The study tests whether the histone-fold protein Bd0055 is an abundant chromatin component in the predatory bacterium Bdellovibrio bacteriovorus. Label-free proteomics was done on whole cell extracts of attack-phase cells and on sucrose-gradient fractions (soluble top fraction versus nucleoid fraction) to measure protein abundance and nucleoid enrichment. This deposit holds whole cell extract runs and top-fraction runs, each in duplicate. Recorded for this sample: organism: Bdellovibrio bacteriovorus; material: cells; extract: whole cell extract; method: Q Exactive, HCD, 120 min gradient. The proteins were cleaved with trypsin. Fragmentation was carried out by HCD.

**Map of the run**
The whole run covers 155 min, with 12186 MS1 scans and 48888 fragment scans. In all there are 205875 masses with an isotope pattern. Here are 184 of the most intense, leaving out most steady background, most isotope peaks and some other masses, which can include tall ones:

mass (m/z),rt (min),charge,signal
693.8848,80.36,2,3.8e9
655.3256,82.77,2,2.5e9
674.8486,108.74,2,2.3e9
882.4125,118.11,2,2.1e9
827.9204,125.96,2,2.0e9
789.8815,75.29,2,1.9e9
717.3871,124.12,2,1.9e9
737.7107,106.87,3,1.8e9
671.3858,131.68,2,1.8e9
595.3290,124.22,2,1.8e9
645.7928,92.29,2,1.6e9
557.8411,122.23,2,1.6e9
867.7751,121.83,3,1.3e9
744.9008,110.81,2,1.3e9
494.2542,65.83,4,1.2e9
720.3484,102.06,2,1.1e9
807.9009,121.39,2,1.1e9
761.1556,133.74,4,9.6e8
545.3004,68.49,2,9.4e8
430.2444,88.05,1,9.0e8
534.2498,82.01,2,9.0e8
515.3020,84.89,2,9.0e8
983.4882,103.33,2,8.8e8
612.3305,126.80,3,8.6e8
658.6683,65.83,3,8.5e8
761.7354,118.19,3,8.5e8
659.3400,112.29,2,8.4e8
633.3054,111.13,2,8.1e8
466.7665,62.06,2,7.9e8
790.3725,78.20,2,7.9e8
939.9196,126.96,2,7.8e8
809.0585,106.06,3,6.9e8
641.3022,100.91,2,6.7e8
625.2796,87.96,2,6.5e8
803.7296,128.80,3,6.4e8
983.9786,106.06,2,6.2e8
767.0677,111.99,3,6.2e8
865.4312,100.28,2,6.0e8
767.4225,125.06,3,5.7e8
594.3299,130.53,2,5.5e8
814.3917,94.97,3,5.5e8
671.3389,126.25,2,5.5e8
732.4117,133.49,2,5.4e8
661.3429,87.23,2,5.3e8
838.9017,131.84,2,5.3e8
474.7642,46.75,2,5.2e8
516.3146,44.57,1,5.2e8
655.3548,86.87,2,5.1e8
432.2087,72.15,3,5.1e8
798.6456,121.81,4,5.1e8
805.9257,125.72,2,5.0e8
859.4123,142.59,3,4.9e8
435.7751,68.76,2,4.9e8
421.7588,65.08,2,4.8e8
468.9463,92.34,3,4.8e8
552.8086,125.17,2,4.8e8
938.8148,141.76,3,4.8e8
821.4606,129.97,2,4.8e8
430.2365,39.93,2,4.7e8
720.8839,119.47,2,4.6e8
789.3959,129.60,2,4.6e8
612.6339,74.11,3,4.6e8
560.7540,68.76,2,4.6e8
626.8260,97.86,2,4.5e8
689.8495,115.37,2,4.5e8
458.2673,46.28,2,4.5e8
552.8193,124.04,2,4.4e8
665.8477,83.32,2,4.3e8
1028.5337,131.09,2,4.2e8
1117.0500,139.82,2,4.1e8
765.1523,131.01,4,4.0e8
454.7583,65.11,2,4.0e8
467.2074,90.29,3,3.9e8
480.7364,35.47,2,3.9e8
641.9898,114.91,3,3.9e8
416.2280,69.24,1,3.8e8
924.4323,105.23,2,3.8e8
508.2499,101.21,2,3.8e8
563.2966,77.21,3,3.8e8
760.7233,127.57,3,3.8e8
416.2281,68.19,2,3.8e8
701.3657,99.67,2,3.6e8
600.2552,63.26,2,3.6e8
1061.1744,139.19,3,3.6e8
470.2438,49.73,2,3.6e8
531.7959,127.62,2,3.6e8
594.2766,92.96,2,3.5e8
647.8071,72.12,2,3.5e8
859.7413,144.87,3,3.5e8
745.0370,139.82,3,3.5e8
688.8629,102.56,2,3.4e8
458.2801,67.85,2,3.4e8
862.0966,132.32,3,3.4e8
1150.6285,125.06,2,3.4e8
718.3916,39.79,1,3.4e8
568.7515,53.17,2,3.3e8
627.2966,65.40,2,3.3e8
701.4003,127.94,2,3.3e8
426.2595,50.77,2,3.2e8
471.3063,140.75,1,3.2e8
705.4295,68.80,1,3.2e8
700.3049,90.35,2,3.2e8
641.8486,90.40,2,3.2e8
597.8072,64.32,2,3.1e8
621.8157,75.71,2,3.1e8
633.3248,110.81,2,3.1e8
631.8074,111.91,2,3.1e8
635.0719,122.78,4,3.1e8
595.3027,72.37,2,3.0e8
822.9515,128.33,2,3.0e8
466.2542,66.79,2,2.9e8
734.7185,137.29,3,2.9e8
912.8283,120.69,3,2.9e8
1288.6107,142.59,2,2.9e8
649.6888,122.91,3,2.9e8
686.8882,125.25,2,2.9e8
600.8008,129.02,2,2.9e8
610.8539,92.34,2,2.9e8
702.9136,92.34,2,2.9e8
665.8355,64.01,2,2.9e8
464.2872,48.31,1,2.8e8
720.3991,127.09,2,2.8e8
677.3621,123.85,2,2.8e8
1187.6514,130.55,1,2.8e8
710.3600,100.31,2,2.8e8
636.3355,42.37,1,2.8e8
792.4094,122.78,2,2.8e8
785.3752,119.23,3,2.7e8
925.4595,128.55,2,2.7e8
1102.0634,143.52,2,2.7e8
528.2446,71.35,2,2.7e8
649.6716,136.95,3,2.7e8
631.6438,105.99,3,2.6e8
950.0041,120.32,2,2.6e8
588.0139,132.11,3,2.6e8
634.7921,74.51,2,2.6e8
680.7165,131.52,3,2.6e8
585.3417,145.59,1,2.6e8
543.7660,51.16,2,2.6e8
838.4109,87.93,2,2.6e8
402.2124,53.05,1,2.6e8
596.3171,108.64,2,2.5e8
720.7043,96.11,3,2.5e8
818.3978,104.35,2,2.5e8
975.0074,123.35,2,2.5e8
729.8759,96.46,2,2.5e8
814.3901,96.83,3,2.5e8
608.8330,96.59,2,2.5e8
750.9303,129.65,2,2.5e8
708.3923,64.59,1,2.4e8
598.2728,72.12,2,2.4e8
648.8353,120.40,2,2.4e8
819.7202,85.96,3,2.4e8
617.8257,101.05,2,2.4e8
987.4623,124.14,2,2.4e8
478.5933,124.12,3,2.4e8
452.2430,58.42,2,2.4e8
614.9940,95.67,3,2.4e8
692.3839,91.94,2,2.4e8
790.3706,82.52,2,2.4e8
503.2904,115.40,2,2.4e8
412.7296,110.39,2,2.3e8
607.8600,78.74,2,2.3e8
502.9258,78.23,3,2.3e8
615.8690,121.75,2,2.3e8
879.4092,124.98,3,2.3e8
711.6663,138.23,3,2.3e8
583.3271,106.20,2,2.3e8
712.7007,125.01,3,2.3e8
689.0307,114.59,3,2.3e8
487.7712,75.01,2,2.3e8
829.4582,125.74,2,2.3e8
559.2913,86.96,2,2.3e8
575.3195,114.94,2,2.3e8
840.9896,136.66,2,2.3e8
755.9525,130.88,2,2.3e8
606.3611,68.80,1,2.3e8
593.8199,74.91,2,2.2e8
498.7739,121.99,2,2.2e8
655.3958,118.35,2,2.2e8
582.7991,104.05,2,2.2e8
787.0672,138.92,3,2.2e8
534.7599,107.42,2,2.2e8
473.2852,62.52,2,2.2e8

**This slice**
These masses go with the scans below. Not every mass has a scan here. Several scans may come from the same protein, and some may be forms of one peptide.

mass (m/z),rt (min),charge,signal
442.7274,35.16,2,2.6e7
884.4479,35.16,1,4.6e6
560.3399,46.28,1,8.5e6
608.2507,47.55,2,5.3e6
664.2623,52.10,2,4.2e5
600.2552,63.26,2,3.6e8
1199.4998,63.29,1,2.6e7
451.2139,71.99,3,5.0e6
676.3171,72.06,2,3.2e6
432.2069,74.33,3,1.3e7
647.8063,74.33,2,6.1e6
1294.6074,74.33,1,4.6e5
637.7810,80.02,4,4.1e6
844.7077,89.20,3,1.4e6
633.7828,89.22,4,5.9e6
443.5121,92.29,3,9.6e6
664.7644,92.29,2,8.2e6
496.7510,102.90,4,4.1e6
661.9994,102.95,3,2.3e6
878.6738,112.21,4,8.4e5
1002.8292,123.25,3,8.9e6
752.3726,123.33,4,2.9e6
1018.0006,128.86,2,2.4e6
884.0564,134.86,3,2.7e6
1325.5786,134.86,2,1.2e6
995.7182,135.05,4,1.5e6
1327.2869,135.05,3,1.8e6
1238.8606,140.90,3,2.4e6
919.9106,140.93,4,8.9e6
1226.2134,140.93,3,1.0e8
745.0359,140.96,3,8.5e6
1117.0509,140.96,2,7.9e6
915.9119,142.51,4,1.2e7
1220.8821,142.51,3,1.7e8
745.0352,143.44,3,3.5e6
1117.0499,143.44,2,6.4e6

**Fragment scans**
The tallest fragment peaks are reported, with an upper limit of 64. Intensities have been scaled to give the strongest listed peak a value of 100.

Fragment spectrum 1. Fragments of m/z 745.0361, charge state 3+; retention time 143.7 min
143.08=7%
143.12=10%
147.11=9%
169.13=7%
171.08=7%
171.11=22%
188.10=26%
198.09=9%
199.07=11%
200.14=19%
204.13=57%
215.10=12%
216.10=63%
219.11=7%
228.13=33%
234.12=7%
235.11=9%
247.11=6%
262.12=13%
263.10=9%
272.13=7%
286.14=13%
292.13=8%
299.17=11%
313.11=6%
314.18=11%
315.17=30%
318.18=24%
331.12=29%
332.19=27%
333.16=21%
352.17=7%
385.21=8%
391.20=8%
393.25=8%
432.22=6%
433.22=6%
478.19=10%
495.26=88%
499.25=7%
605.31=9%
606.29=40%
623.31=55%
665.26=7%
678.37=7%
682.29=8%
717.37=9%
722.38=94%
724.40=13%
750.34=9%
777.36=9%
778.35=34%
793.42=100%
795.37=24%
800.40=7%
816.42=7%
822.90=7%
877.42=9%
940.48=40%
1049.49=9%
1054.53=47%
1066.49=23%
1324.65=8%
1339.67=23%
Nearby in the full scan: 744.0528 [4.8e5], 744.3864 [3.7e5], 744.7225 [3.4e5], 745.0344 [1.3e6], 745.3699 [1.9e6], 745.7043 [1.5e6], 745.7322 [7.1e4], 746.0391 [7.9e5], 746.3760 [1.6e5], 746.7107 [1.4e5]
Assigned peaks: 143.12 [GL-CO internal], 147.11 [y1+], 171.11 [GL internal], 188.10 [a2+], 198.09 [b2-H2O+], 199.07 [b2-NH3+], 200.14 [LN-CO internal], 204.13 [y2+], 215.10 [VD internal], 216.10 [b2+], 219.11 [FA internal], 228.13 [LN internal], 234.12 [NF-CO internal], 235.11 [DF-CO internal], 262.12 [NF internal], 263.10 [DF internal], 272.13 [VDG internal], 286.14 [DGL internal], 292.13 [QY internal], 299.17 [AVQ internal], 313.11 [b3-H2O+], 314.18 [y3-H2O+], 315.17 [y3-NH3+], 318.18 [FGL internal], 331.12 [b3+], 332.19 [y3+], 333.16 [NFA internal], 352.17 [FFG internal], 385.21 [GLVD internal], 391.20 [VQY internal], 432.22 [GLNF internal], 478.19 [b4+], 495.26 [y4+], 606.29 [y5-NH3+], 623.31 [y5+], 665.26 [b6-NH3+], 682.29 [b6+], 722.38 [y6+], 777.36 [b7-H2O+], 778.35 [b7-NH3+], 793.42 [y7+], 795.37 [b7+], 877.42 [b8-NH3+], 940.48 [y8+], 1054.53 [y9+], 1066.49 [b10+], 1339.67 [y12+]
Peptide call: NTDFFGLVDGLNFAVQYQGK (confidence 0.99)
From: Outer membrane porin C (ompC, P06996, Escherichia coli)

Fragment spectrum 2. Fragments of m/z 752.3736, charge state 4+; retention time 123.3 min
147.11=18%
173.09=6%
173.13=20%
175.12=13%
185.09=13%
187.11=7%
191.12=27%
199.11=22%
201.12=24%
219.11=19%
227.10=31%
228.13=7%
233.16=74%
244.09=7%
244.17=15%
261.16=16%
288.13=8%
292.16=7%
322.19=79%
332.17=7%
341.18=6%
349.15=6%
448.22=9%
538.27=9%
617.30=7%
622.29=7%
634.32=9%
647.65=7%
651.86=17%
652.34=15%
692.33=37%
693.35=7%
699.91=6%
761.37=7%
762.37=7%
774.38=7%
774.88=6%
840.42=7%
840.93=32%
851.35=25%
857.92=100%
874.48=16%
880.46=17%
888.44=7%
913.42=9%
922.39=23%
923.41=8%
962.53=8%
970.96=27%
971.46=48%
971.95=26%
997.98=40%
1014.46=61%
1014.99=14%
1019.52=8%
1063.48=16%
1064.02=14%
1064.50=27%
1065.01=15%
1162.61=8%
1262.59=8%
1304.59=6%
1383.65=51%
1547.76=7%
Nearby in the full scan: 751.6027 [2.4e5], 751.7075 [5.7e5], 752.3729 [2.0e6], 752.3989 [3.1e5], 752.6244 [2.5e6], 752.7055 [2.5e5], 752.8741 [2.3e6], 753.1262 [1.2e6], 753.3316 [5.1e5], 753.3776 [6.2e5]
Assigned peaks: 147.11 [y1+], 191.12 [a2+], 219.11 [b2+], 288.13 [b3-H2O+], 332.17 [PPH internal], 617.30 [b6-NH3+], 622.29 [y5+], 634.32 [b6+], 647.65 [y19+++], 692.33 [y14++], 851.35 [y8+], 857.92 [y17++], 880.46 [b8+], 913.42 [y18-H2O++], 922.39 [y9+], 970.96 [y19++], 971.46 [y19++ isotope], 1014.46 [y20++], 1064.02 [y21++], 1383.65 [y14+]
Peptide call: AFSLQSFVVSPEPPHPPGPIAGGDC(cam)SVEK (confidence 0.90)
From: Uncharacterized protein (Bd2058, Q6MLF3)

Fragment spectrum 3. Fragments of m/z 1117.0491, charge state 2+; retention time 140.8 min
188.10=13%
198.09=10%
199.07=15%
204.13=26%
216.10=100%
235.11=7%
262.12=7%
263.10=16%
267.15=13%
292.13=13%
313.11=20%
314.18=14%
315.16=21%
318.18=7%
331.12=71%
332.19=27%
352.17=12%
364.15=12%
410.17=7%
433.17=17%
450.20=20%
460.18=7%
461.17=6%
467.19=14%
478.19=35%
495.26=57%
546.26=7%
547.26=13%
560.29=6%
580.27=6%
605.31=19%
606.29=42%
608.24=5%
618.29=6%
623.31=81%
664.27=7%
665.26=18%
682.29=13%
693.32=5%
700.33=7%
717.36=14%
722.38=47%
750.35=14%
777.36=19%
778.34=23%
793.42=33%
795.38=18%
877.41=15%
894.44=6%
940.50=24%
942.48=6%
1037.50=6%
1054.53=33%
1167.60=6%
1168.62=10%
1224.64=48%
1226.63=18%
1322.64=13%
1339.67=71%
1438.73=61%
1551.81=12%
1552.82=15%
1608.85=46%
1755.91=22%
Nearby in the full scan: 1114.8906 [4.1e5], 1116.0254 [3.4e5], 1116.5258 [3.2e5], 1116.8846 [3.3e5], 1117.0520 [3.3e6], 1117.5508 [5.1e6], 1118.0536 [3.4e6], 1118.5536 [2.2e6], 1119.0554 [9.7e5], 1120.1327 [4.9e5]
The same neutral mass as scan 1, in a different charge state, but 3 min earlier. Shared peaks include that scan's y3+, y4+, y5+, y6+, y7+, y8+, y9+ and y12+.
Assigned peaks: 188.10 [a2+], 198.09 [b2-H2O+], 199.07 [b2-NH3+], 204.13 [y2+], 216.10 [b2+], 235.11 [DF-CO internal], 262.12 [NF internal], 263.10 [DF internal], 292.13 [QY internal], 313.11 [b3-H2O+], 314.18 [y3-H2O+], 315.16 [y3-NH3+], 318.18 [FGL internal], 331.12 [b3+], 332.19 [y3+], 352.17 [FFG internal], 364.15 [TDF internal], 410.17 [DFF internal], 450.20 [a4+], 460.18 [b4-H2O+], 461.17 [b4-NH3+], 467.19 [DFFG internal], 478.19 [b4+], 495.26 [y4+], 606.29 [y5-NH3+], 608.24 [b5-NH3+], 623.31 [y5+], 664.27 [b6-H2O+], 665.26 [b6-NH3+], 682.29 [b6+], 722.38 [y6+], 777.36 [b7-H2O+], 778.34 [b7-NH3+], 793.42 [y7+], 795.38 [b7+], 877.41 [b8-NH3+], 894.44 [b8+], 940.50 [y8+], 1037.50 [y9-NH3+], 1054.53 [y9+], 1167.60 [y10+], 1224.64 [y11+], 1322.64 [y12-NH3+], 1339.67 [y12+], 1438.73 [y13+], 1551.81 [y14+], 1552.82 [y14+ isotope], 1608.85 [y15+], 1755.91 [y16+]
Peptide call: NTDFFGLVDGLNFAVQYQGK (confidence 0.99)
From: Outer membrane porin C (ompC, P06996, Escherichia coli)

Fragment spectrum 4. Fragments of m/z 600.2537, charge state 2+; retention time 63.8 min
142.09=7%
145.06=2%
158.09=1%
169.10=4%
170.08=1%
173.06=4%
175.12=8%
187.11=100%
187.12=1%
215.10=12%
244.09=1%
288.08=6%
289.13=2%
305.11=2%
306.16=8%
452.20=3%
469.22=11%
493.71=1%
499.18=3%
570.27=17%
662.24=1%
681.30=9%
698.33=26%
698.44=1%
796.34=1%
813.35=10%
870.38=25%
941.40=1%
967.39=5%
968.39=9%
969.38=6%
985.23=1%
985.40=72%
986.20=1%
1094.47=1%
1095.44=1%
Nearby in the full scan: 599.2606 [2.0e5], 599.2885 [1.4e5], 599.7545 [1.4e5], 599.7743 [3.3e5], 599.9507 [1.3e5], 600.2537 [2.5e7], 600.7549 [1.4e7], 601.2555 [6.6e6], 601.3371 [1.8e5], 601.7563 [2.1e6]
Assigned peaks: 145.06 [DG-CO internal], 158.09 [y1-NH3+], 173.06 [DG internal], 175.12 [y1+], 187.11 [a2+], 215.10 [b2+], 244.09 [DQ internal], 288.08 [DGD internal], 289.13 [y2-NH3+], 306.16 [y2+], 452.20 [y3-NH3+], 469.22 [y3+], 570.27 [y4+], 681.30 [y5-NH3+], 698.33 [y5+], 813.35 [y6+], 870.38 [y7+], 967.39 [y8-H2O+], 985.40 [y8+]
Peptide call: DVDGDQTYMR (confidence 0.99)
From: Outer membrane porin C (ompC, P06996, Escherichia coli)

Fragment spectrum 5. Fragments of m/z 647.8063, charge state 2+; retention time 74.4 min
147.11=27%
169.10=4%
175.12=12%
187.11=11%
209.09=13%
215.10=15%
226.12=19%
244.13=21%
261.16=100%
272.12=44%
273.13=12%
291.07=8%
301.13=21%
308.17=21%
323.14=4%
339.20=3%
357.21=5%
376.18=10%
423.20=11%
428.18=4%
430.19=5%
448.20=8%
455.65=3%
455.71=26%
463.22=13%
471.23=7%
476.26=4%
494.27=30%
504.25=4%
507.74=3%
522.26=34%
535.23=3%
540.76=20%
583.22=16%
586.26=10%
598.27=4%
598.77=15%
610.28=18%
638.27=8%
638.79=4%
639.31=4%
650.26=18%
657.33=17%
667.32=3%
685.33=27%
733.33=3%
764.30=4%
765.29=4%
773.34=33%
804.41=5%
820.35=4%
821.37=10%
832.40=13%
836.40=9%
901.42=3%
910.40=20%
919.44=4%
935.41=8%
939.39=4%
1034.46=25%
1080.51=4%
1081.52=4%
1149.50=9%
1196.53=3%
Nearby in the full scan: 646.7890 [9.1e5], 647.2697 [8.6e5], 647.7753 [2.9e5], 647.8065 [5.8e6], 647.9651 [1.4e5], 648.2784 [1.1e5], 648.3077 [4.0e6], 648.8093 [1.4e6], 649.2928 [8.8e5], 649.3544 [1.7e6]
Assigned peaks: 147.11 [y1+], 187.11 [a2+], 215.10 [b2+], 244.13 [a3+], 261.16 [y2+], 272.12 [b3+], 301.13 [HY internal], 308.17 [GLH internal], 376.18 [y3+], 423.20 [DGLH internal], 455.71 [y7++], 463.22 [y4+], 471.23 [GLHY internal], 494.27 [a5+], 504.25 [b5-H2O+], 522.26 [b5+], 535.23 [HYFS internal], 540.76 [y9++], 598.27 [y10++], 610.28 [y5+], 657.33 [a6+], 667.32 [b6-H2O+], 685.33 [b6+], 773.34 [y6+], 832.40 [b7+], 901.42 [b8-H2O+], 910.40 [y7+], 919.44 [b8+], 1034.46 [b9+], 1080.51 [y9+], 1081.52 [y9+ isotope]
Peptide call: VDGLHYFSDNK (confidence 0.99)
From: Outer membrane porin C (ompC, P06996, Escherichia coli)

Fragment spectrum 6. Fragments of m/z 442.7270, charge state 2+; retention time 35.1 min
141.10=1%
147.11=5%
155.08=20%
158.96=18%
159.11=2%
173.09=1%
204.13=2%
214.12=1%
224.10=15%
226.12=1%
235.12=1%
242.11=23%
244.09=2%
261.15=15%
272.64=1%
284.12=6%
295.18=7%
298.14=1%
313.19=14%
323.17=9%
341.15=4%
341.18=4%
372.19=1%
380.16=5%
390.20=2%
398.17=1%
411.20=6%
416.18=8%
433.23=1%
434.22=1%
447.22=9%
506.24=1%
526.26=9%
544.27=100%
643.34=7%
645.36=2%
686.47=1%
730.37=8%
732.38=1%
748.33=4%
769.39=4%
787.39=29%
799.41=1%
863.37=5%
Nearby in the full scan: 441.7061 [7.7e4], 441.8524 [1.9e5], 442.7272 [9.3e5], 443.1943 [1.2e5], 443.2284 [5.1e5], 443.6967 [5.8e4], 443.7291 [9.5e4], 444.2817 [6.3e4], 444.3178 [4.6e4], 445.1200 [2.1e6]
Assigned peaks: 147.11 [y1+], 155.08 [b2+], 204.13 [y2+], 214.12 [a3+], 224.10 [b3-H2O+], 242.11 [b3+], 244.09 [GEG internal], 261.15 [y3+], 272.64 [y6++], 284.12 [PGE internal], 313.19 [a4+], 323.17 [b4-H2O+], 341.15 [PGEG internal], 341.18 [b4+], 372.19 [y4-H2O+], 390.20 [y4+], 447.22 [y5+], 526.26 [y6-H2O+], 544.27 [y6+], 643.34 [y7+], 730.37 [y8+], 769.39 [y9-H2O+], 787.39 [y9+]
Peptide call: PGSVPGEGGK (confidence 0.99)
From: Uncharacterized protein (Bd2058, Q6MLF3)

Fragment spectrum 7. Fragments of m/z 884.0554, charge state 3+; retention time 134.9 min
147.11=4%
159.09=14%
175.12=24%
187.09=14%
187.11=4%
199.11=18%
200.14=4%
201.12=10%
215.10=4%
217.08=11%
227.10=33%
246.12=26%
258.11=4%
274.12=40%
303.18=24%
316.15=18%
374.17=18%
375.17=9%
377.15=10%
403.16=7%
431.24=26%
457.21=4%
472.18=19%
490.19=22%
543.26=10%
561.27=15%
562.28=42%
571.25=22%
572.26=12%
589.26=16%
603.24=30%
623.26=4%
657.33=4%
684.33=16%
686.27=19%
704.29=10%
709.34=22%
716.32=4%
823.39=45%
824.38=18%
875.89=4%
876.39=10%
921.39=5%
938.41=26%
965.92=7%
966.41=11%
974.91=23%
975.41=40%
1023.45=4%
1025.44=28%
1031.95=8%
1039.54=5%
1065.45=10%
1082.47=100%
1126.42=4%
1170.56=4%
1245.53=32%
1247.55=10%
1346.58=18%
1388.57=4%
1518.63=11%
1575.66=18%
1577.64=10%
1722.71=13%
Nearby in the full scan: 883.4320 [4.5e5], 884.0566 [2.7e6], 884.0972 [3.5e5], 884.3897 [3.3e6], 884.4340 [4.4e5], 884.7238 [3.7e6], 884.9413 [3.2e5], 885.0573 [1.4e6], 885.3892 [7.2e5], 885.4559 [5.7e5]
Assigned peaks: 159.09 [imm W], 175.12 [y1+], 187.11 [DV-CO internal], 199.11 [PE-CO internal], 215.10 [DV internal], 217.08 [TD internal], 227.10 [PE internal], 246.12 [a2+], 274.12 [b2+], 303.18 [y2+], 316.15 [TDV internal], 374.17 [PEF internal], 375.17 [b3+], 377.15 [DNF internal], 403.16 [WTD internal], 431.24 [y3+], 472.18 [b4-H2O+], 490.19 [b4+], 561.27 [a5+], 562.28 [y4+], 571.25 [b5-H2O+], 589.26 [b5+], 603.24 [PEFGGD internal], 623.26 [y10++], 684.33 [b6-H2O+], 709.34 [y5+], 823.39 [y6+], 921.39 [y7-NH3+], 938.41 [y7+], 965.92 [y17-H2O++], 966.41 [y17-NH3++], 974.91 [y17++], 975.41 [y17++ isotope], 1025.44 [y8+], 1065.45 [y9-NH3+], 1082.47 [y9+], 1245.53 [y10+], 1346.58 [y11+], 1518.63 [y13+], 1575.66 [y14+], 1722.71 [y15+]
Peptide call: SWTDVLPEFGGDTYGSDNFMQQR (confidence 0.99)
From: Outer membrane porin C (ompC, P06996, Escherichia coli)

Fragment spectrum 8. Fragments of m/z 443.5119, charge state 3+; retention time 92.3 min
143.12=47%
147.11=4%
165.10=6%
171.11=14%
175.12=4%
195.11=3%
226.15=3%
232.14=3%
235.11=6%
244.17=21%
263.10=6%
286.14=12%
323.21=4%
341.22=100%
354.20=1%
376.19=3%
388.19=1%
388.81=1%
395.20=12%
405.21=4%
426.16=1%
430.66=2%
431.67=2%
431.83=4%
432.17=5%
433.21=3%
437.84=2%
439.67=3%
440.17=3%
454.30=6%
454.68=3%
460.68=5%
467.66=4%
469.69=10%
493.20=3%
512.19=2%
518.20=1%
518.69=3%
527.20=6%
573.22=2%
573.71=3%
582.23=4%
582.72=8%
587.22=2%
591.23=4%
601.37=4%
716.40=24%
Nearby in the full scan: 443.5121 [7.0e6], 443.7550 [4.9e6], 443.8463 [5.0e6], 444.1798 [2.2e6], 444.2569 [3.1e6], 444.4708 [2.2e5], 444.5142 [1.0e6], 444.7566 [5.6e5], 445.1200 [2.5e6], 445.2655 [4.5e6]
Assigned peaks: 175.12 [y1+], 232.14 [y2+], 395.20 [y3+], 460.68 [y8-H2O++], 469.69 [y8++], 518.20 [y9-H2O++], 518.69 [y9-NH3++], 527.20 [y9++], 582.23 [y10-H2O++], 582.72 [y10-NH3++], 591.23 [y10++]
Peptide call: FQDVGSFDYGR with a calcium ion in place of two protons (+37.947 Da); the site is not settled (confidence 0.90)
From: Outer membrane porin C (ompC, P06996, Escherichia coli)

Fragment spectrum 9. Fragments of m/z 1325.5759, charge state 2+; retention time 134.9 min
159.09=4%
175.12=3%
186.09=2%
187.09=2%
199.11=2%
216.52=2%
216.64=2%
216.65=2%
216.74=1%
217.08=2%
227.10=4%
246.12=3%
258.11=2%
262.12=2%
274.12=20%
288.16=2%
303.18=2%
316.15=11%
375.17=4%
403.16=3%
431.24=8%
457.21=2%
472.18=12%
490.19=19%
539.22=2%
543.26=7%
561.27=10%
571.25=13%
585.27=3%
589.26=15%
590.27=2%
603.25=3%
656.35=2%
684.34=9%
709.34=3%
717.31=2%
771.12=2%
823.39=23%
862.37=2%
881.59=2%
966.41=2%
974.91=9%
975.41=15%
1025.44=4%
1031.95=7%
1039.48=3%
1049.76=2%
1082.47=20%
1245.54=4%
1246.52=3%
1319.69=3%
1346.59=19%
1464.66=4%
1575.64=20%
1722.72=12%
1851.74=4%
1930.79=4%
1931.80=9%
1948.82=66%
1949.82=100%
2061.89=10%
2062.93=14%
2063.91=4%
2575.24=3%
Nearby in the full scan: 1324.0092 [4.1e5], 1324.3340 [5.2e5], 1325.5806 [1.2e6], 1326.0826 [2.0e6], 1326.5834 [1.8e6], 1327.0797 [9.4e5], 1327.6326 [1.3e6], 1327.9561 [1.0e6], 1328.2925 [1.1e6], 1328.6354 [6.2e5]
Same neutral mass as scan 7, in a different charge state and at about the same time. Shared peaks include that scan's y6+, y8+, y9+, y10+, y11+, y14+, y15+ and y17++.
Assigned peaks: 159.09 [imm W], 175.12 [y1+], 199.11 [PE-CO internal], 217.08 [TD internal], 227.10 [PE internal], 246.12 [a2+], 274.12 [b2+], 303.18 [y2+], 316.15 [TDV internal], 375.17 [b3+], 403.16 [WTD internal], 431.24 [y3+], 472.18 [b4-H2O+], 490.19 [b4+], 561.27 [a5+], 571.25 [b5-H2O+], 589.26 [b5+], 684.34 [b6-H2O+], 709.34 [y5+], 823.39 [y6+], 966.41 [y17-NH3++], 974.91 [y17++], 975.41 [y17++ isotope], 1025.44 [y8+], 1082.47 [y9+], 1245.54 [y10+], 1346.59 [y11+], 1575.64 [y14+], 1722.72 [y15+], 1851.74 [y16+], 1930.79 [y17-H2O+], 1931.80 [y17-NH3+], 1948.82 [y17+], 1949.82 [y17+ isotope], 2061.89 [y18+]
Peptide call: SWTDVLPEFGGDTYGSDNFMQQR (confidence 0.99)
From: Outer membrane porin C (ompC, P06996, Escherichia coli)

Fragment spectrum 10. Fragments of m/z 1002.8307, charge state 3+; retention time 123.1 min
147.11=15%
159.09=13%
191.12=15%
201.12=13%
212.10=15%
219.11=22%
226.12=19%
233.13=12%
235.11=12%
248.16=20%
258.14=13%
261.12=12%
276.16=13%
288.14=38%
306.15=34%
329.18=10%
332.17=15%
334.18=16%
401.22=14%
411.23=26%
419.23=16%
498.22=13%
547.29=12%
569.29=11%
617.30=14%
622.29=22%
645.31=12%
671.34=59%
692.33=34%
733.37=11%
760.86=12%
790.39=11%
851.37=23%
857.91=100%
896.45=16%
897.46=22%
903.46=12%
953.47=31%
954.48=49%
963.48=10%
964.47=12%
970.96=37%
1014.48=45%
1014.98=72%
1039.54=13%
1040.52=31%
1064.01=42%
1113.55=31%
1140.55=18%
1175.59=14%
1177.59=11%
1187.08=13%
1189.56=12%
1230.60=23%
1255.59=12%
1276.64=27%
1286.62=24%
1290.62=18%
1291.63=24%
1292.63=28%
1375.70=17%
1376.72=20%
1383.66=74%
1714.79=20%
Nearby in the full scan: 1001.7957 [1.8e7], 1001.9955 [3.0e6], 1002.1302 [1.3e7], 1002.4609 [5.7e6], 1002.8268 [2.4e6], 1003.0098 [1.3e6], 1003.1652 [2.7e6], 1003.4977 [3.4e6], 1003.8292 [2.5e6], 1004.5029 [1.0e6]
The same neutral mass as scan 2, at another charge and at about the same time. Shared peaks include that scan's y5+, y8+, y14+, y14++, y17++, y19++, y20++ and y21++.
Assigned peaks: 147.11 [y1+], 191.12 [a2+], 201.12 [SL internal], 219.11 [b2+], 235.11 [FS internal], 258.14 [y2-H2O+], 276.16 [y2+], 288.14 [b3-H2O+], 306.15 [b3+], 329.18 [SLQ internal], 332.17 [PPH internal], 334.18 [SFV internal], 401.22 [b4-H2O+], 419.23 [b4+], 547.29 [b5+], 622.29 [y5+], 692.33 [y14++], 760.86 [y15++], 851.37 [y8+], 857.91 [y17++], 970.96 [y19++], 1014.48 [y20++], 1014.98 [y20++ isotope], 1064.01 [y21++], 1113.55 [y22++], 1187.08 [y23++], 1189.56 [y12+], 1230.60 [y24++], 1286.62 [y13+], 1383.66 [y14+]
Peptide call: AFSLQSFVVSPEPPHPPGPIAGGDC(cam)SVEK (confidence 0.99)
From: Uncharacterized protein (Bd2058, Q6MLF3)

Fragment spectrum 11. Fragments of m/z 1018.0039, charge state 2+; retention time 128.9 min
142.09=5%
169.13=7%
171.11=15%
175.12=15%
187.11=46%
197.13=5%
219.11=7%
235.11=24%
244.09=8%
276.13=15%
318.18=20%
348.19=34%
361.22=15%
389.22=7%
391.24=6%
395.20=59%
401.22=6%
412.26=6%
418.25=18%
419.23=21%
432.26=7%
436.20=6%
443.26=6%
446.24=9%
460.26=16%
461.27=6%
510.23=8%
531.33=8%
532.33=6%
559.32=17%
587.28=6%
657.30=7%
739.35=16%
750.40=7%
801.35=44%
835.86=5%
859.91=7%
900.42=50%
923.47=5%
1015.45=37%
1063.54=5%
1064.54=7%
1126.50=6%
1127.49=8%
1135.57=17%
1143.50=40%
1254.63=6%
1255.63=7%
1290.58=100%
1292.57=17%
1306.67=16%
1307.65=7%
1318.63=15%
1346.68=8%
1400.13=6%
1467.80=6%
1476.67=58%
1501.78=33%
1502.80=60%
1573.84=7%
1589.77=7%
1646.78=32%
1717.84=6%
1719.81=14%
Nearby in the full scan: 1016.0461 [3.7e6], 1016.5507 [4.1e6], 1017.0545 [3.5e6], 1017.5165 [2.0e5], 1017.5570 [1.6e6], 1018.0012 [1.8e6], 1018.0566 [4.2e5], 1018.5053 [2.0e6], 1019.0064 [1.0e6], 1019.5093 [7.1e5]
Assigned peaks: 171.11 [b2+], 175.12 [y1+], 219.11 [AF internal], 235.11 [SF internal], 244.09 [QD internal], 276.13 [FQ internal], 318.18 [b3+], 361.22 [a4+], 389.22 [b4+], 395.20 [y3+], 418.25 [a5+], 446.24 [b5+], 510.23 [y4+], 559.32 [b6+], 657.30 [y5+], 801.35 [y7+], 900.42 [y8+], 1015.45 [y9+], 1135.57 [b10+], 1143.50 [y10+], 1290.58 [y11+], 1476.67 [y12+], 1589.77 [y13+], 1646.78 [y14+], 1717.84 [y15+]
Peptide call: VAFAGLK(cm)FQDVGSFDYGR (confidence 0.75)
From: Outer membrane porin C (ompC, P06996, Escherichia coli), if the peptide is right

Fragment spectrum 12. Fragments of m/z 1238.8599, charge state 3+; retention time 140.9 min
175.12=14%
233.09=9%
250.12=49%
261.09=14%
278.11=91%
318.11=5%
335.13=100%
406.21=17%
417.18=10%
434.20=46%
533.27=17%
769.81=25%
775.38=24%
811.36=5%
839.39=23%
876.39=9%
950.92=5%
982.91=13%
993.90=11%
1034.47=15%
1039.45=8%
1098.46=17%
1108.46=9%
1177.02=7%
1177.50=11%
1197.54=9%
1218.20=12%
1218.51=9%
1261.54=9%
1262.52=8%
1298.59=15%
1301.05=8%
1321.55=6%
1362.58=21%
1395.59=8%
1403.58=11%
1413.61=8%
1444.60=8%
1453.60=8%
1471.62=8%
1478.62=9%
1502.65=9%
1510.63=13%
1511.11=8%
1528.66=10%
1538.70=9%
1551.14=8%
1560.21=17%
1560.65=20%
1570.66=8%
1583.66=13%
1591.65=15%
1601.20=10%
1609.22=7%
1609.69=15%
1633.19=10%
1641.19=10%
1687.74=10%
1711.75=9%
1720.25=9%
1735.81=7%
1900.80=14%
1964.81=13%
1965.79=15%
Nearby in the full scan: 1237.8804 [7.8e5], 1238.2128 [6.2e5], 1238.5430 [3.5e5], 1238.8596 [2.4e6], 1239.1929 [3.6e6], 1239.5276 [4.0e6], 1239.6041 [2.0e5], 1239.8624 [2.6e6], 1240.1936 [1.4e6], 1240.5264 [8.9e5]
Assigned peaks: 175.12 [y1+], 250.12 [a2+], 261.09 [b2-NH3+], 278.11 [b2+], 318.11 [b3-NH3+], 335.13 [b3+], 406.21 [a4+], 417.18 [b4-NH3+], 434.20 [b4+], 533.27 [b5+], 775.38 [y6-CH4SO+], 811.36 [b7+], 839.39 [y6+], 982.91 [y17++], 1034.47 [y9-CH4SO+], 1039.45 [y18++], 1098.46 [y9+], 1261.54 [y10+], 1362.58 [y11+], 1413.61 [y12-CH4SO+], 1591.65 [y14+], 1641.19 [y28++], 1900.80 [y17-CH4SO+], 1964.81 [y17+]
Peptide call: NYGVVYDVTSWTDVLPEFGGDTYGSDNFM(ox)QQR plus a calcium ion in place of two protons (+37.947 Da), site not determined (confidence 0.40)
From: Outer membrane porin C (ompC, P06996, Escherichia coli), if the peptide is right

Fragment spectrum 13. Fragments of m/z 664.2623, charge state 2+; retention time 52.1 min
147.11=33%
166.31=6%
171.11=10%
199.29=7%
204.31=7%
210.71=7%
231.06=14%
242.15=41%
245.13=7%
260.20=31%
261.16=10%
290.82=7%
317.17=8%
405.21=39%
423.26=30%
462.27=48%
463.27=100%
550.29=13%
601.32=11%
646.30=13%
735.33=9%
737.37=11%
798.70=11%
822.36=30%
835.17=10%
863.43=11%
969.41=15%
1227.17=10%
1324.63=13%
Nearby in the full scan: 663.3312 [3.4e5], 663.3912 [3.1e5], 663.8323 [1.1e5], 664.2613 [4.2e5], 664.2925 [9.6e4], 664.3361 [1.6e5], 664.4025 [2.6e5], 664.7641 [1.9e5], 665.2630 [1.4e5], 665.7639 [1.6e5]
Assigned peaks: 147.11 [y1+], 231.06 [b2+], 260.20 [y2+], 735.33 [y6+], 822.36 [y7+], 969.41 [y8+]
Peptide call: DDQM(ox)SAC(cam)N(deam)EIK (confidence 0.95)
From: Uncharacterized protein (Bd2058, Q6MLF3)

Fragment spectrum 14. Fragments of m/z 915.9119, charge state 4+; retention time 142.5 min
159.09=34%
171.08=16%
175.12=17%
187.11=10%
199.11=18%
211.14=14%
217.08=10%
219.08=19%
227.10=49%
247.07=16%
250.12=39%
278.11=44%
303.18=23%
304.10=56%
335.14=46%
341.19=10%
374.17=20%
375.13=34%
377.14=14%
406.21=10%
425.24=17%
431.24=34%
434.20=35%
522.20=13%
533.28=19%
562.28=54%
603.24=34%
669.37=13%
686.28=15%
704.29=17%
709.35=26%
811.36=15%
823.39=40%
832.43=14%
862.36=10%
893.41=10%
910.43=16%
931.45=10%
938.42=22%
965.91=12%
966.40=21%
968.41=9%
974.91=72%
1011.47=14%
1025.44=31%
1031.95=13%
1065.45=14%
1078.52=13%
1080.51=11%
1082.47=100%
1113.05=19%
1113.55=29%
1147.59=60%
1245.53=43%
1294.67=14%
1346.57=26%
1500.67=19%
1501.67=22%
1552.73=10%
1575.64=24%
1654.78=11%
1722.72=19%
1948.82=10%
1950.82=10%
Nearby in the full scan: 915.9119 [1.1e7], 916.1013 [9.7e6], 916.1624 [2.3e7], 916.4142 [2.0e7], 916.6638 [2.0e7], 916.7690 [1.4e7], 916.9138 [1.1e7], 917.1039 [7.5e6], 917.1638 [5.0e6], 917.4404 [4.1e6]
Compared with scan 7, this peptide measures about 1010.47 Da heavier. Recurring here: that scan's y7+, y8+, y9+, y10+, y11+, y14+, y15+ and y17++. Shifted by that mass: that scan's b4+ to 1500.67 (b13+ here).
Assigned peaks: 159.09 [imm W], 175.12 [y1+], 199.11 [PE-CO internal], 211.14 [LP internal], 217.08 [TD internal], 227.10 [PE internal], 250.12 [a2+], 278.11 [b2+], 303.18 [y2+], 335.14 [b3+], 374.17 [PEF internal], 377.14 [DNF internal], 406.21 [a4+], 425.24 [DVLP internal], 431.24 [y3+], 434.20 [b4+], 533.28 [b5+], 562.28 [y4+], 603.24 [PEFGGD internal], 709.35 [y5+], 811.36 [b7+], 823.39 [y6+], 893.41 [b8-NH3+], 910.43 [b8+], 938.42 [y7+], 965.91 [y17-H2O++], 966.40 [y17-NH3++], 974.91 [y17++], 1011.47 [b9+], 1025.44 [y8+], 1065.45 [y9-NH3+], 1080.51 [b10-H2O+], 1082.47 [y9+], 1245.53 [y10+], 1346.57 [y11+], 1500.67 [b13+], 1501.67 [b13+ isotope], 1575.64 [y14+], 1722.72 [y15+], 1948.82 [y17+]
Peptide call: NYGVVYDVTSWTDVLPEFGGDTYGSDNFMQQR (confidence 0.99)
From: Outer membrane porin C (ompC, P06996, Escherichia coli)
Probable co-eluting peptide: DMGAFPLVDFTEEFPAFYSQLHGK, charge 3, m/z 916.10; its peaks: 247.07 [b2+], 304.10 [b3+], 341.19 [y3+], 375.13 [b4+], 522.20 [b5+], 669.37 [y6+], 832.43 [y7+], 1147.59 [y10+]

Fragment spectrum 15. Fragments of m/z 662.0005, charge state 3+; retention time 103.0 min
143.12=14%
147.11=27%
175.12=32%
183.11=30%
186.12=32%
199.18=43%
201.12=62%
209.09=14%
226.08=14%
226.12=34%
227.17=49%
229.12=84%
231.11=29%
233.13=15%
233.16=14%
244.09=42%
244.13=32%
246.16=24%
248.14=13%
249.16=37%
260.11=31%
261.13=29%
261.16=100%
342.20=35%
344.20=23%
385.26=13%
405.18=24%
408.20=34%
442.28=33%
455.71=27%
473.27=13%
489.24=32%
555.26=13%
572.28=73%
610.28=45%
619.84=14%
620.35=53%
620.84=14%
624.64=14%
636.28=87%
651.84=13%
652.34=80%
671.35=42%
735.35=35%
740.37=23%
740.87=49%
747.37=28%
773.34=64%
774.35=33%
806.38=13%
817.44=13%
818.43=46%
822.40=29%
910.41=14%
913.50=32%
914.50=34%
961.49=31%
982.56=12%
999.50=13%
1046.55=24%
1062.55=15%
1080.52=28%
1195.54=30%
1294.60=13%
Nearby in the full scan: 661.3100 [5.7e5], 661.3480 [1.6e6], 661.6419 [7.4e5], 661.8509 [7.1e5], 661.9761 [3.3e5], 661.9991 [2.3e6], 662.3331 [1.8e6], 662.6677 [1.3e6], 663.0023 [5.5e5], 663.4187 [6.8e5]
Against scan 5, the neutral mass is about 689.38 Da heavier. Recurring here: that scan's y1+, y2+, y5+, y6+, y7+, y7++ and y9+. Shifted by that mass: that scan's b3+ to 961.49 (b9+ here).
Assigned peaks: 147.11 [y1+], 201.12 [a2+], 229.12 [b2+], 244.13 [y2-NH3+], 261.16 [y2+], 342.20 [b3+], 455.71 [y7++], 610.28 [y5+], 740.37 [y13++], 773.34 [y6+], 910.41 [y7+], 961.49 [b9+], 1080.52 [y9+], 1195.54 [y10+], 1294.60 [y11+]
Peptide call: LDLYGKVDGLHYFSDNK (confidence 0.99)
From: Outer membrane porin C (ompC, P06996, Escherichia coli)

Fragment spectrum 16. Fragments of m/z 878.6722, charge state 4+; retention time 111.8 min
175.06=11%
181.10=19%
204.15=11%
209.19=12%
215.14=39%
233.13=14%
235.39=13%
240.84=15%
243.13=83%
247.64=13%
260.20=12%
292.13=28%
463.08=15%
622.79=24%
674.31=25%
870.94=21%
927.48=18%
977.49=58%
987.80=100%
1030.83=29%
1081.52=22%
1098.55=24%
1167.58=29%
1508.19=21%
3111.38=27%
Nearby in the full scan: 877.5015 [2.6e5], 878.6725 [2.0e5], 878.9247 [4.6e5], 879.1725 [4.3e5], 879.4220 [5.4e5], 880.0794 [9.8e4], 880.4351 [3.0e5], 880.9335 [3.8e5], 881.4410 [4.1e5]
Assigned peaks: no assignments
Peptide call: unidentified

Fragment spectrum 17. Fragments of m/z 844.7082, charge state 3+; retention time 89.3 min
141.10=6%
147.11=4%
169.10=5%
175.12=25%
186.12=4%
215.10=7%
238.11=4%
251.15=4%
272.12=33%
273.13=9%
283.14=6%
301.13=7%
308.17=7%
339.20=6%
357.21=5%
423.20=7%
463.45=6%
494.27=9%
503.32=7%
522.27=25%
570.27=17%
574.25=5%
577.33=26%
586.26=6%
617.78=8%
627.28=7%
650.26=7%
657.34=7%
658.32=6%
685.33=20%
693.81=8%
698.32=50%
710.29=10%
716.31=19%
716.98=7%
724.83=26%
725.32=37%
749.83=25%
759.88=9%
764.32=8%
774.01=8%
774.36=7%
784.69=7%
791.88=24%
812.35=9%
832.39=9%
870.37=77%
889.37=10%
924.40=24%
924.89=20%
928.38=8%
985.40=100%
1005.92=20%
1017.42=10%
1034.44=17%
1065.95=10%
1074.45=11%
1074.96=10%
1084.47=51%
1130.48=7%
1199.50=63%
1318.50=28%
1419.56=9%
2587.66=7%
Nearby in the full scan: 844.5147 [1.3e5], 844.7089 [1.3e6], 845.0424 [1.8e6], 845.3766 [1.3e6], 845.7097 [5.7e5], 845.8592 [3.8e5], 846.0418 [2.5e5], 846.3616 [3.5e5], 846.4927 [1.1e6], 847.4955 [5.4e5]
Against scan 5, this peptide measures about 1237.50 Da heavier. Shared peaks include that scan's b2+, b3+, b5+, b6+, b7+ and b9+. Moved by the same mass, divided by the ion's charge: that scan's y7++ to 1074.45 (y17++ here).
Assigned peaks: 175.12 [y1+], 215.10 [b2+], 251.15 [LH internal], 272.12 [b3+], 273.13 [HY-CO internal], 301.13 [HY internal], 308.17 [GLH internal], 423.20 [DGLH internal], 522.27 [b5+], 570.27 [y4+], 657.34 [a6+], 685.33 [b6+], 698.32 [y5+], 716.31 [b12-NH3++], 724.83 [b12++], 725.32 [b12++ isotope], 749.83 [y12++], 774.36 [b13++], 832.39 [b7+], 870.37 [y7+], 924.40 [y15++], 985.40 [y8+], 1005.92 [y16++], 1034.44 [b9+], 1065.95 [y17-NH3++], 1074.45 [y17++], 1084.47 [y9+], 1130.48 [b10-H2O+], 1199.50 [y10+]
Peptide call: VDGLHYFSDNK(cam)DVDGDQTYMR (confidence 0.75)
From: Outer membrane porin C (ompC, P06996, Escherichia coli), if the peptide is right

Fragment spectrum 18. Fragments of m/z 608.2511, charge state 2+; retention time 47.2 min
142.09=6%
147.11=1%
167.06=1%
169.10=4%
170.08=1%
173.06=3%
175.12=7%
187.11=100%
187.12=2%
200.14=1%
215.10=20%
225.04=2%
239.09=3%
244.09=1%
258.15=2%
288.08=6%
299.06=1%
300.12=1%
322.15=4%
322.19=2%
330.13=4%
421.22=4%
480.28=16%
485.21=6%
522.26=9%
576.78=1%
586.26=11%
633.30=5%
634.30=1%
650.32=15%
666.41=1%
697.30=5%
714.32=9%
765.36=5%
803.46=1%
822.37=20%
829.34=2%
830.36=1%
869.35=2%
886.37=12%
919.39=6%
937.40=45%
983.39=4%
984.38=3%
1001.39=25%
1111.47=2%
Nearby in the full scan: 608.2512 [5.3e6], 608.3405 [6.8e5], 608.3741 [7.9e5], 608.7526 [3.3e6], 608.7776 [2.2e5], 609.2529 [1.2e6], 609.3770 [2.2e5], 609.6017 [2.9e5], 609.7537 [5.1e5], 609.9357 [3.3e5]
Against scan 4, this peptide measures about 15.99 Da heavier. The peaks in common include that scan's b2+ and y1+. Shifted by that mass: scan 4's y2+ to 322.15, y3+ to 485.21, y4+ to 586.26, y5+ to 714.32, y6+ to 829.34.
Assigned peaks: 173.06 [DG internal], 175.12 [y1+], 187.11 [a2+], 215.10 [b2+], 244.09 [DQ internal], 258.15 [y2-CH4SO+], 288.08 [DGD internal], 322.15 [y2+], 330.13 [b3+], 421.22 [y3-CH4SO+], 485.21 [y3+], 522.26 [y4-CH4SO+], 586.26 [y4+], 650.32 [y5-CH4SO+], 714.32 [y5+], 822.37 [y7-CH4SO+], 829.34 [y6+], 869.35 [y7-NH3+], 886.37 [y7+], 937.40 [y8-CH4SO+], 983.39 [y8-H2O+], 1001.39 [y8+]
Peptide call: DVDGDQTYM(ox)R (confidence 0.99)
From: Outer membrane porin C (ompC, P06996, Escherichia coli)

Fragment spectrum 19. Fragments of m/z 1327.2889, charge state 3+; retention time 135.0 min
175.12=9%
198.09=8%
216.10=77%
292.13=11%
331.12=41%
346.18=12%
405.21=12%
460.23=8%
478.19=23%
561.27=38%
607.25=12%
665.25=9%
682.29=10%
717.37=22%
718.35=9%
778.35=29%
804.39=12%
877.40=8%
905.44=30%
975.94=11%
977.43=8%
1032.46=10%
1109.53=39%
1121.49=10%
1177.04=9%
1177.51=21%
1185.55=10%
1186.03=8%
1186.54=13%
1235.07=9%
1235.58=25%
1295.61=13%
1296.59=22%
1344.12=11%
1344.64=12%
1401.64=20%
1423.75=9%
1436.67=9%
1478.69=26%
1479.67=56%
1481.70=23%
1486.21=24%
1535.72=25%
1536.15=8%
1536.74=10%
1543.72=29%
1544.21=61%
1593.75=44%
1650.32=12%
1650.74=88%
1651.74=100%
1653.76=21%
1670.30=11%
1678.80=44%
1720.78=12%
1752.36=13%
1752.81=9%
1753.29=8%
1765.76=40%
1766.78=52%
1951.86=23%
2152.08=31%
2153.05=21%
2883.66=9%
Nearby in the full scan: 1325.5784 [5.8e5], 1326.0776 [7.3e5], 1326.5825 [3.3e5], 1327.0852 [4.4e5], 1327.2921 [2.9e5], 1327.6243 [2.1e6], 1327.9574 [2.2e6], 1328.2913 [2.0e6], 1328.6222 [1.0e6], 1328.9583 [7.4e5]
Compared with scan 1, this peptide measures about 1746.76 Da heavier. The peaks in common include that scan's b2+, b3+, b4+ and b6+.
Assigned peaks: 175.12 [y1+], 198.09 [b2-H2O+], 216.10 [b2+], 292.13 [QY internal], 331.12 [b3+], 346.18 [y3+], 460.23 [y4+], 478.19 [b4+], 561.27 [y5+], 607.25 [b5-H2O+], 665.25 [b6-NH3+], 682.29 [b6+], 717.37 [y7+], 778.35 [b7-NH3+], 804.39 [y8+], 877.40 [b8-NH3+], 905.44 [y9+], 975.94 [y20++], 1109.53 [y11+], 1121.49 [y22++], 1177.04 [y23-NH3++], 1185.55 [y23++], 1235.07 [y24++], 1295.61 [y13+], 1344.12 [y26++], 1479.67 [y15+], 1486.21 [y29++], 1543.72 [y30++], 1544.21 [y30++ isotope], 1593.75 [y16+], 1650.74 [y17+], 1651.74 [b32-H2O++], 1765.76 [y18+]
Peptide call: NTDFFGLVDGLNFAVQYQGKN(deam)GNPSGEGFTSGVTNNGR (confidence 0.90); NTDFFGLVDGLNFAVQYQGKNGN(deam)PSGEGFTSGVTNNGR (confidence 0.05)
These differ only in where the modification sits.
From: Outer membrane porin C (ompC, P06996, Escherichia coli)

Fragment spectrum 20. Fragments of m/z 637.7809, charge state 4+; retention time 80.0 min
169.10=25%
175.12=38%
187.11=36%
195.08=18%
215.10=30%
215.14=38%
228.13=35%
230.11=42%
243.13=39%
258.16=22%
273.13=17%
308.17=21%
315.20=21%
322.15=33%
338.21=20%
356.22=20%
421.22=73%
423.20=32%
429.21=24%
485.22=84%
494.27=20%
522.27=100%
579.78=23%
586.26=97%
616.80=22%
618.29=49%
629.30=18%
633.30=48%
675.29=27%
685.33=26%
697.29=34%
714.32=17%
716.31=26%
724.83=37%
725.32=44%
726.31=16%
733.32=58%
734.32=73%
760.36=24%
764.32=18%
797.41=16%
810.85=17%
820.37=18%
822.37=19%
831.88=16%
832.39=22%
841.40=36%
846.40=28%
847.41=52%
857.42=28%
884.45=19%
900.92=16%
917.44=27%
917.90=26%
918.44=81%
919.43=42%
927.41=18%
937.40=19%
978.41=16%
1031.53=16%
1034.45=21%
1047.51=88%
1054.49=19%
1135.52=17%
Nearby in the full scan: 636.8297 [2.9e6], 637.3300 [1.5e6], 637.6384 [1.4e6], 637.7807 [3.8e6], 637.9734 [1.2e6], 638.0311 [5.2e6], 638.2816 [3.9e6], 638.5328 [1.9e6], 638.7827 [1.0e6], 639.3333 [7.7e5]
Against scan 18, this peptide measures about 1332.61 Da heavier. The peaks in common include that scan's y1+, y2+, y3+, y4+ and y5+.
Assigned peaks: 175.12 [y1+], 187.11 [a2+], 215.10 [b2+], 258.16 [y2-CH4SO+], 308.17 [GLH internal], 322.15 [y2+], 421.22 [y3-CH4SO+], 423.20 [DGLH internal], 485.22 [y3+], 494.27 [a5+], 522.27 [b5+], 586.26 [y4+], 685.33 [b6+], 697.29 [y5-NH3+], 714.32 [y5+], 716.31 [b12-NH3++], 724.83 [b12++], 725.32 [b12++ isotope], 822.37 [y7-CH4SO+], 831.88 [b14++], 832.39 [b7+], 917.90 [b16++], 919.43 [b8+], 937.40 [y8-CH4SO+], 1034.45 [b9+]
Peptide call: VDGLHYFSDNK(cam)DVDGDQTYM(ox)R (confidence 0.70)
From: Outer membrane porin C (ompC, P06996, Escherichia coli), if the peptide is right

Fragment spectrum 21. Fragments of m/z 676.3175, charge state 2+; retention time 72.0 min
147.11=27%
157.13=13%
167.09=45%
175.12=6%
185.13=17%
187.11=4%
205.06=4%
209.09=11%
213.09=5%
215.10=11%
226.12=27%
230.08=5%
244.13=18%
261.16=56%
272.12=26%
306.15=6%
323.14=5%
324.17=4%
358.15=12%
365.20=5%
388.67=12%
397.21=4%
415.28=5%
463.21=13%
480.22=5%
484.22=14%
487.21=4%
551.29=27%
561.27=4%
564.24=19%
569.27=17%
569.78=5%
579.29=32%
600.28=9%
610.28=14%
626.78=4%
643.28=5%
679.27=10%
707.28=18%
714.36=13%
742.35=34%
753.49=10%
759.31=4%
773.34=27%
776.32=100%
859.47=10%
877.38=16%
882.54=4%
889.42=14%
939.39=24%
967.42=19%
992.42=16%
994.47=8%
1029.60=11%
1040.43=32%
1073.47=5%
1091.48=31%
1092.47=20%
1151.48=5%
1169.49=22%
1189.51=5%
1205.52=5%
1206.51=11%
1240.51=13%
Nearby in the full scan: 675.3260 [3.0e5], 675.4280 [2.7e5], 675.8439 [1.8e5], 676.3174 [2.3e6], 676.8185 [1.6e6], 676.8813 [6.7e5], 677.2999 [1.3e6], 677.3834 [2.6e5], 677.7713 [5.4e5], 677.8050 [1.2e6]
Compared with scan 5, this peptide measures about 57.02 Da heavier. Recurring here: scan 5's b2+, b3+, y1+, y2+, y4+, y5+ and y6+. Moved by the same mass: scan 5's b5+ to 579.29, b6+ to 742.35, b7+ to 889.42, b9+ to 1091.48, y7+ to 967.42.
Assigned peaks: 147.11 [y1+], 187.11 [a2+], 215.10 [b2+], 244.13 [a3+], 261.16 [y2+], 272.12 [b3+], 365.20 [GLH(cam) internal], 463.21 [y4+], 480.22 [DGLH(cam) internal], 484.22 [y7++], 551.29 [a5+], 569.27 [y9++], 579.29 [b5+], 610.28 [y5+], 626.78 [y10++], 714.36 [a6+], 742.35 [b6+], 773.34 [y6+], 889.42 [b7+], 967.42 [y7+], 1073.47 [b9-H2O+], 1091.48 [b9+], 1205.52 [b10+]
Peptide call: VDGLH(cam)YFSDNK (confidence 0.90)
From: Outer membrane porin C (ompC, P06996, Escherichia coli)

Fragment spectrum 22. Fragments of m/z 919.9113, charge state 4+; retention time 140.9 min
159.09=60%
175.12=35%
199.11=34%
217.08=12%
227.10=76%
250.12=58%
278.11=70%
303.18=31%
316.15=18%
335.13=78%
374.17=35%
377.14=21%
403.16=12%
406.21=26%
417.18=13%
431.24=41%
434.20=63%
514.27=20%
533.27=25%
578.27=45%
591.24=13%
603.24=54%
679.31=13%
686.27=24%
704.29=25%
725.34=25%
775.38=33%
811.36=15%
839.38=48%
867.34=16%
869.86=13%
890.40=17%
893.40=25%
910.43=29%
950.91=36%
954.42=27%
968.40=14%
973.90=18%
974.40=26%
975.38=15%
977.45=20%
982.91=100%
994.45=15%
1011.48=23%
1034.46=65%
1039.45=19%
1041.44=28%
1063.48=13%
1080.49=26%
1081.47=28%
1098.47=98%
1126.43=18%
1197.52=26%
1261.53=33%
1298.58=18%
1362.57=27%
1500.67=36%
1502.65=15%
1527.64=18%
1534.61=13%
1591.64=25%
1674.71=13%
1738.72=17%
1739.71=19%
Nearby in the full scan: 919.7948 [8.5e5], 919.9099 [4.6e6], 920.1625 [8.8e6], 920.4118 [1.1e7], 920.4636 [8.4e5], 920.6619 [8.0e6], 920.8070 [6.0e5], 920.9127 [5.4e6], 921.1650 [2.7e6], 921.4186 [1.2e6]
Compared with scan 14, this peptide measures about 16.00 Da heavier. The peaks in common include scan 14's b5+, b7+, b8+, b9+, b13+, y1+, y2+ and y3+. Shifted by that mass: that scan's y4+ to 578.27, y5+ to 725.34, y6+ to 839.38, y7+ to 954.42, y8+ to 1041.44.
Assigned peaks: 159.09 [imm W], 175.12 [y1+], 199.11 [PE-CO internal], 217.08 [TD internal], 227.10 [PE internal], 250.12 [a2+], 278.11 [b2+], 303.18 [y2+], 316.15 [DVT internal], 335.13 [b3+], 374.17 [PEF internal], 377.14 [DNF internal], 403.16 [WTD internal], 406.21 [a4+], 417.18 [b4-NH3+], 431.24 [y3+], 434.20 [b4+], 514.27 [y4-CH4SO+], 533.27 [b5+], 578.27 [y4+], 603.24 [PEFGGD internal], 679.31 [b6-NH3+], 725.34 [y5+], 775.38 [y6-CH4SO+], 811.36 [b7+], 839.38 [y6+], 869.86 [y15++], 893.40 [b8-NH3+], 910.43 [b8+], 950.91 [y17-CH4SO++], 954.42 [y7+], 973.90 [y17-H2O++], 974.40 [y17-NH3++], 977.45 [y8-CH4SO+], 982.91 [y17++], 994.45 [b9-NH3+], 1011.48 [b9+], 1034.46 [y9-CH4SO+], 1039.45 [y18++], 1041.44 [y8+], 1080.49 [b10-H2O+], 1098.47 [y9+], 1197.52 [y10-CH4SO+], 1261.53 [y10+], 1298.58 [y11-CH4SO+], 1362.57 [y11+], 1500.67 [b13+], 1527.64 [y14-CH4SO+], 1534.61 [y13+], 1591.64 [y14+], 1674.71 [y15-CH4SO+], 1738.72 [y15+], 1739.71 [y15+ isotope]
Peptide call: NYGVVYDVTSWTDVLPEFGGDTYGSDNFM(ox)QQR (confidence 0.99)
From: Outer membrane porin C (ompC, P06996, Escherichia coli)

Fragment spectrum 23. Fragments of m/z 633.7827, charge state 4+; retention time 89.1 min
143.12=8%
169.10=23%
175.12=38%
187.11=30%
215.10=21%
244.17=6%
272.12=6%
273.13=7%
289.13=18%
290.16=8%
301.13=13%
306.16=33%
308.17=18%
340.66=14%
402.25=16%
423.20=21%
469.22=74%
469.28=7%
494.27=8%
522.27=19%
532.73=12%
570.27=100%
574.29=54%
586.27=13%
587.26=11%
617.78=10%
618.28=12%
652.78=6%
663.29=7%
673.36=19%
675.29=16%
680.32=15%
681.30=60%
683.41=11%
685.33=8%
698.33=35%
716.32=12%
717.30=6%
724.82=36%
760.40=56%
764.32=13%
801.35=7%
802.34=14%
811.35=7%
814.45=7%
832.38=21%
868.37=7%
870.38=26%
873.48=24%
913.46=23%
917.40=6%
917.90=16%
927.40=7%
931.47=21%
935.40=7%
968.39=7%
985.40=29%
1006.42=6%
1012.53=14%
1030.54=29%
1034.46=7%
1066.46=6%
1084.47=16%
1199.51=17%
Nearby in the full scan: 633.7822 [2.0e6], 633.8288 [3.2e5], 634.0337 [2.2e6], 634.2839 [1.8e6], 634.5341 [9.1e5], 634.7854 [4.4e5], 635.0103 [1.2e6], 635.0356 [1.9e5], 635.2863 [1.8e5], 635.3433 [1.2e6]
Against scan 5, the neutral mass is about 1237.50 Da heavier. The peaks in common include scan 5's b2+, b3+, b5+, b6+ and b9+.
Assigned peaks: 175.12 [y1+], 187.11 [a2+], 215.10 [b2+], 272.12 [b3+], 273.13 [HY-CO internal], 289.13 [y2-NH3+], 301.13 [HY internal], 306.16 [y2+], 308.17 [GLH internal], 340.66 [y5-H2O++], 423.20 [DGLH internal], 469.22 [y3+], 494.27 [a5+], 522.27 [b5+], 570.27 [y4+], 680.32 [y5-H2O+], 681.30 [y5-NH3+], 685.33 [b6+], 698.33 [y5+], 716.32 [b12-NH3++], 724.82 [b12++], 870.38 [y7+], 917.90 [b16++], 985.40 [y8+], 1034.46 [b9+], 1066.46 [y9-H2O+], 1084.47 [y9+], 1199.51 [y10+]
Peptide call: VDGLHYFSDNK(cam)DVDGDQTYMR (confidence 0.70)
From: Outer membrane porin C (ompC, P06996, Escherichia coli), if the peptide is right

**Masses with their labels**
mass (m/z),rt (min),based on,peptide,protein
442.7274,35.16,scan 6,PGSVPGEGGK,Uncharacterized protein (Q6MLF3)
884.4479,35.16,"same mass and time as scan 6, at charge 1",PGSVPGEGGK,Uncharacterized protein (Q6MLF3)
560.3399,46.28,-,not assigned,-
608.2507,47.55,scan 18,DVDGDQTYM(ox)R,ompC
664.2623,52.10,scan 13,DDQM(ox)SAC(cam)N(deam)EIK,Uncharacterized protein (Q6MLF3)
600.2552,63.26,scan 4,DVDGDQTYMR,ompC
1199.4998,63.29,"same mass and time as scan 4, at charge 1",DVDGDQTYMR,ompC
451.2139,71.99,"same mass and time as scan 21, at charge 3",VDGLH(cam)YFSDNK,ompC
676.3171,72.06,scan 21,VDGLH(cam)YFSDNK,ompC
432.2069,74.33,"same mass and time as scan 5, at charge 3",VDGLHYFSDNK,ompC
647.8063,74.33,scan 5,VDGLHYFSDNK,ompC
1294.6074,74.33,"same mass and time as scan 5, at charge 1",VDGLHYFSDNK,ompC
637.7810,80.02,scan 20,VDGLHYFSDNK(cam)DVDGDQTYM(ox)R (uncertain),"ompC, if the peptide is right"
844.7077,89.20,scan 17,VDGLHYFSDNK(cam)DVDGDQTYMR (uncertain),"ompC, if the peptide is right"
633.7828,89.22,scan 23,VDGLHYFSDNK(cam)DVDGDQTYMR (uncertain),"ompC, if the peptide is right"
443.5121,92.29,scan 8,FQDVGSFDYGR with a calcium ion in place of two protons (+37.947 Da); the site is not settled,ompC
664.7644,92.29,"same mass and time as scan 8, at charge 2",FQDVGSFDYGR with a calcium ion in place of two protons (+37.947 Da) (unlocalised),ompC
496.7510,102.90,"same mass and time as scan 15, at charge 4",LDLYGKVDGLHYFSDNK,ompC
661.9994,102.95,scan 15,LDLYGKVDGLHYFSDNK,ompC
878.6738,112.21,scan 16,not assigned,-
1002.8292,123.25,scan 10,AFSLQSFVVSPEPPHPPGPIAGGDC(cam)SVEK,Uncharacterized protein (Q6MLF3)
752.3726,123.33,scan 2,AFSLQSFVVSPEPPHPPGPIAGGDC(cam)SVEK,Uncharacterized protein (Q6MLF3)
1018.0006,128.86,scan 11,VAFAGLK(cm)FQDVGSFDYGR (uncertain),"ompC, if the peptide is right"
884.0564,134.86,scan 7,SWTDVLPEFGGDTYGSDNFMQQR,ompC
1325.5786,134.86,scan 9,SWTDVLPEFGGDTYGSDNFMQQR,ompC
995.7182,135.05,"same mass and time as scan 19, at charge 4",NTDFFGLVDGLNFAVQYQGKN(deam)GNPSGEGFTSGVTNNGR (site uncertain),ompC
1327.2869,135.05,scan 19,NTDFFGLVDGLNFAVQYQGKN(deam)GNPSGEGFTSGVTNNGR (site uncertain),ompC
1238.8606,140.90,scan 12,NYGVVYDVTSWTDVLPEFGGDTYGSDNFM(ox)QQR with a calcium ion in place of two protons (+37.947 Da); the site is not settled (only a guess),"ompC, if the peptide is right"
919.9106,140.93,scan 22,NYGVVYDVTSWTDVLPEFGGDTYGSDNFM(ox)QQR,ompC
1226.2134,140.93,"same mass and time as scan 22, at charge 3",NYGVVYDVTSWTDVLPEFGGDTYGSDNFM(ox)QQR,ompC
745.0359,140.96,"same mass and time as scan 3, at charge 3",NTDFFGLVDGLNFAVQYQGK,ompC
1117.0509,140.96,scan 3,NTDFFGLVDGLNFAVQYQGK,ompC
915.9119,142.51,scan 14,NYGVVYDVTSWTDVLPEFGGDTYGSDNFMQQR,ompC
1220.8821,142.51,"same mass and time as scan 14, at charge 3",NYGVVYDVTSWTDVLPEFGGDTYGSDNFMQQR,ompC
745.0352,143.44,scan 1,NTDFFGLVDGLNFAVQYQGK,ompC
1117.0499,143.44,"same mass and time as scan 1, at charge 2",NTDFFGLVDGLNFAVQYQGK,ompC

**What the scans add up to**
- Scans 1, 3, 4, 5, 7, 8, 9, 14, 15, 18, 19, 21 and 22: 8 peptides of Outer membrane porin C (ompC, P06996, Escherichia coli). These scans cover residues 32-58, 103-145 and 154-191 of its 367 residues. Scans 11, 12, 17, 20 and 23 may belong here too.
- Scans 2, 6, 10 and 13: 3 peptides of Uncharacterized protein (Bd2058, Q6MLF3). These scans cover residues 413-423 and 426-464 of its 621 residues.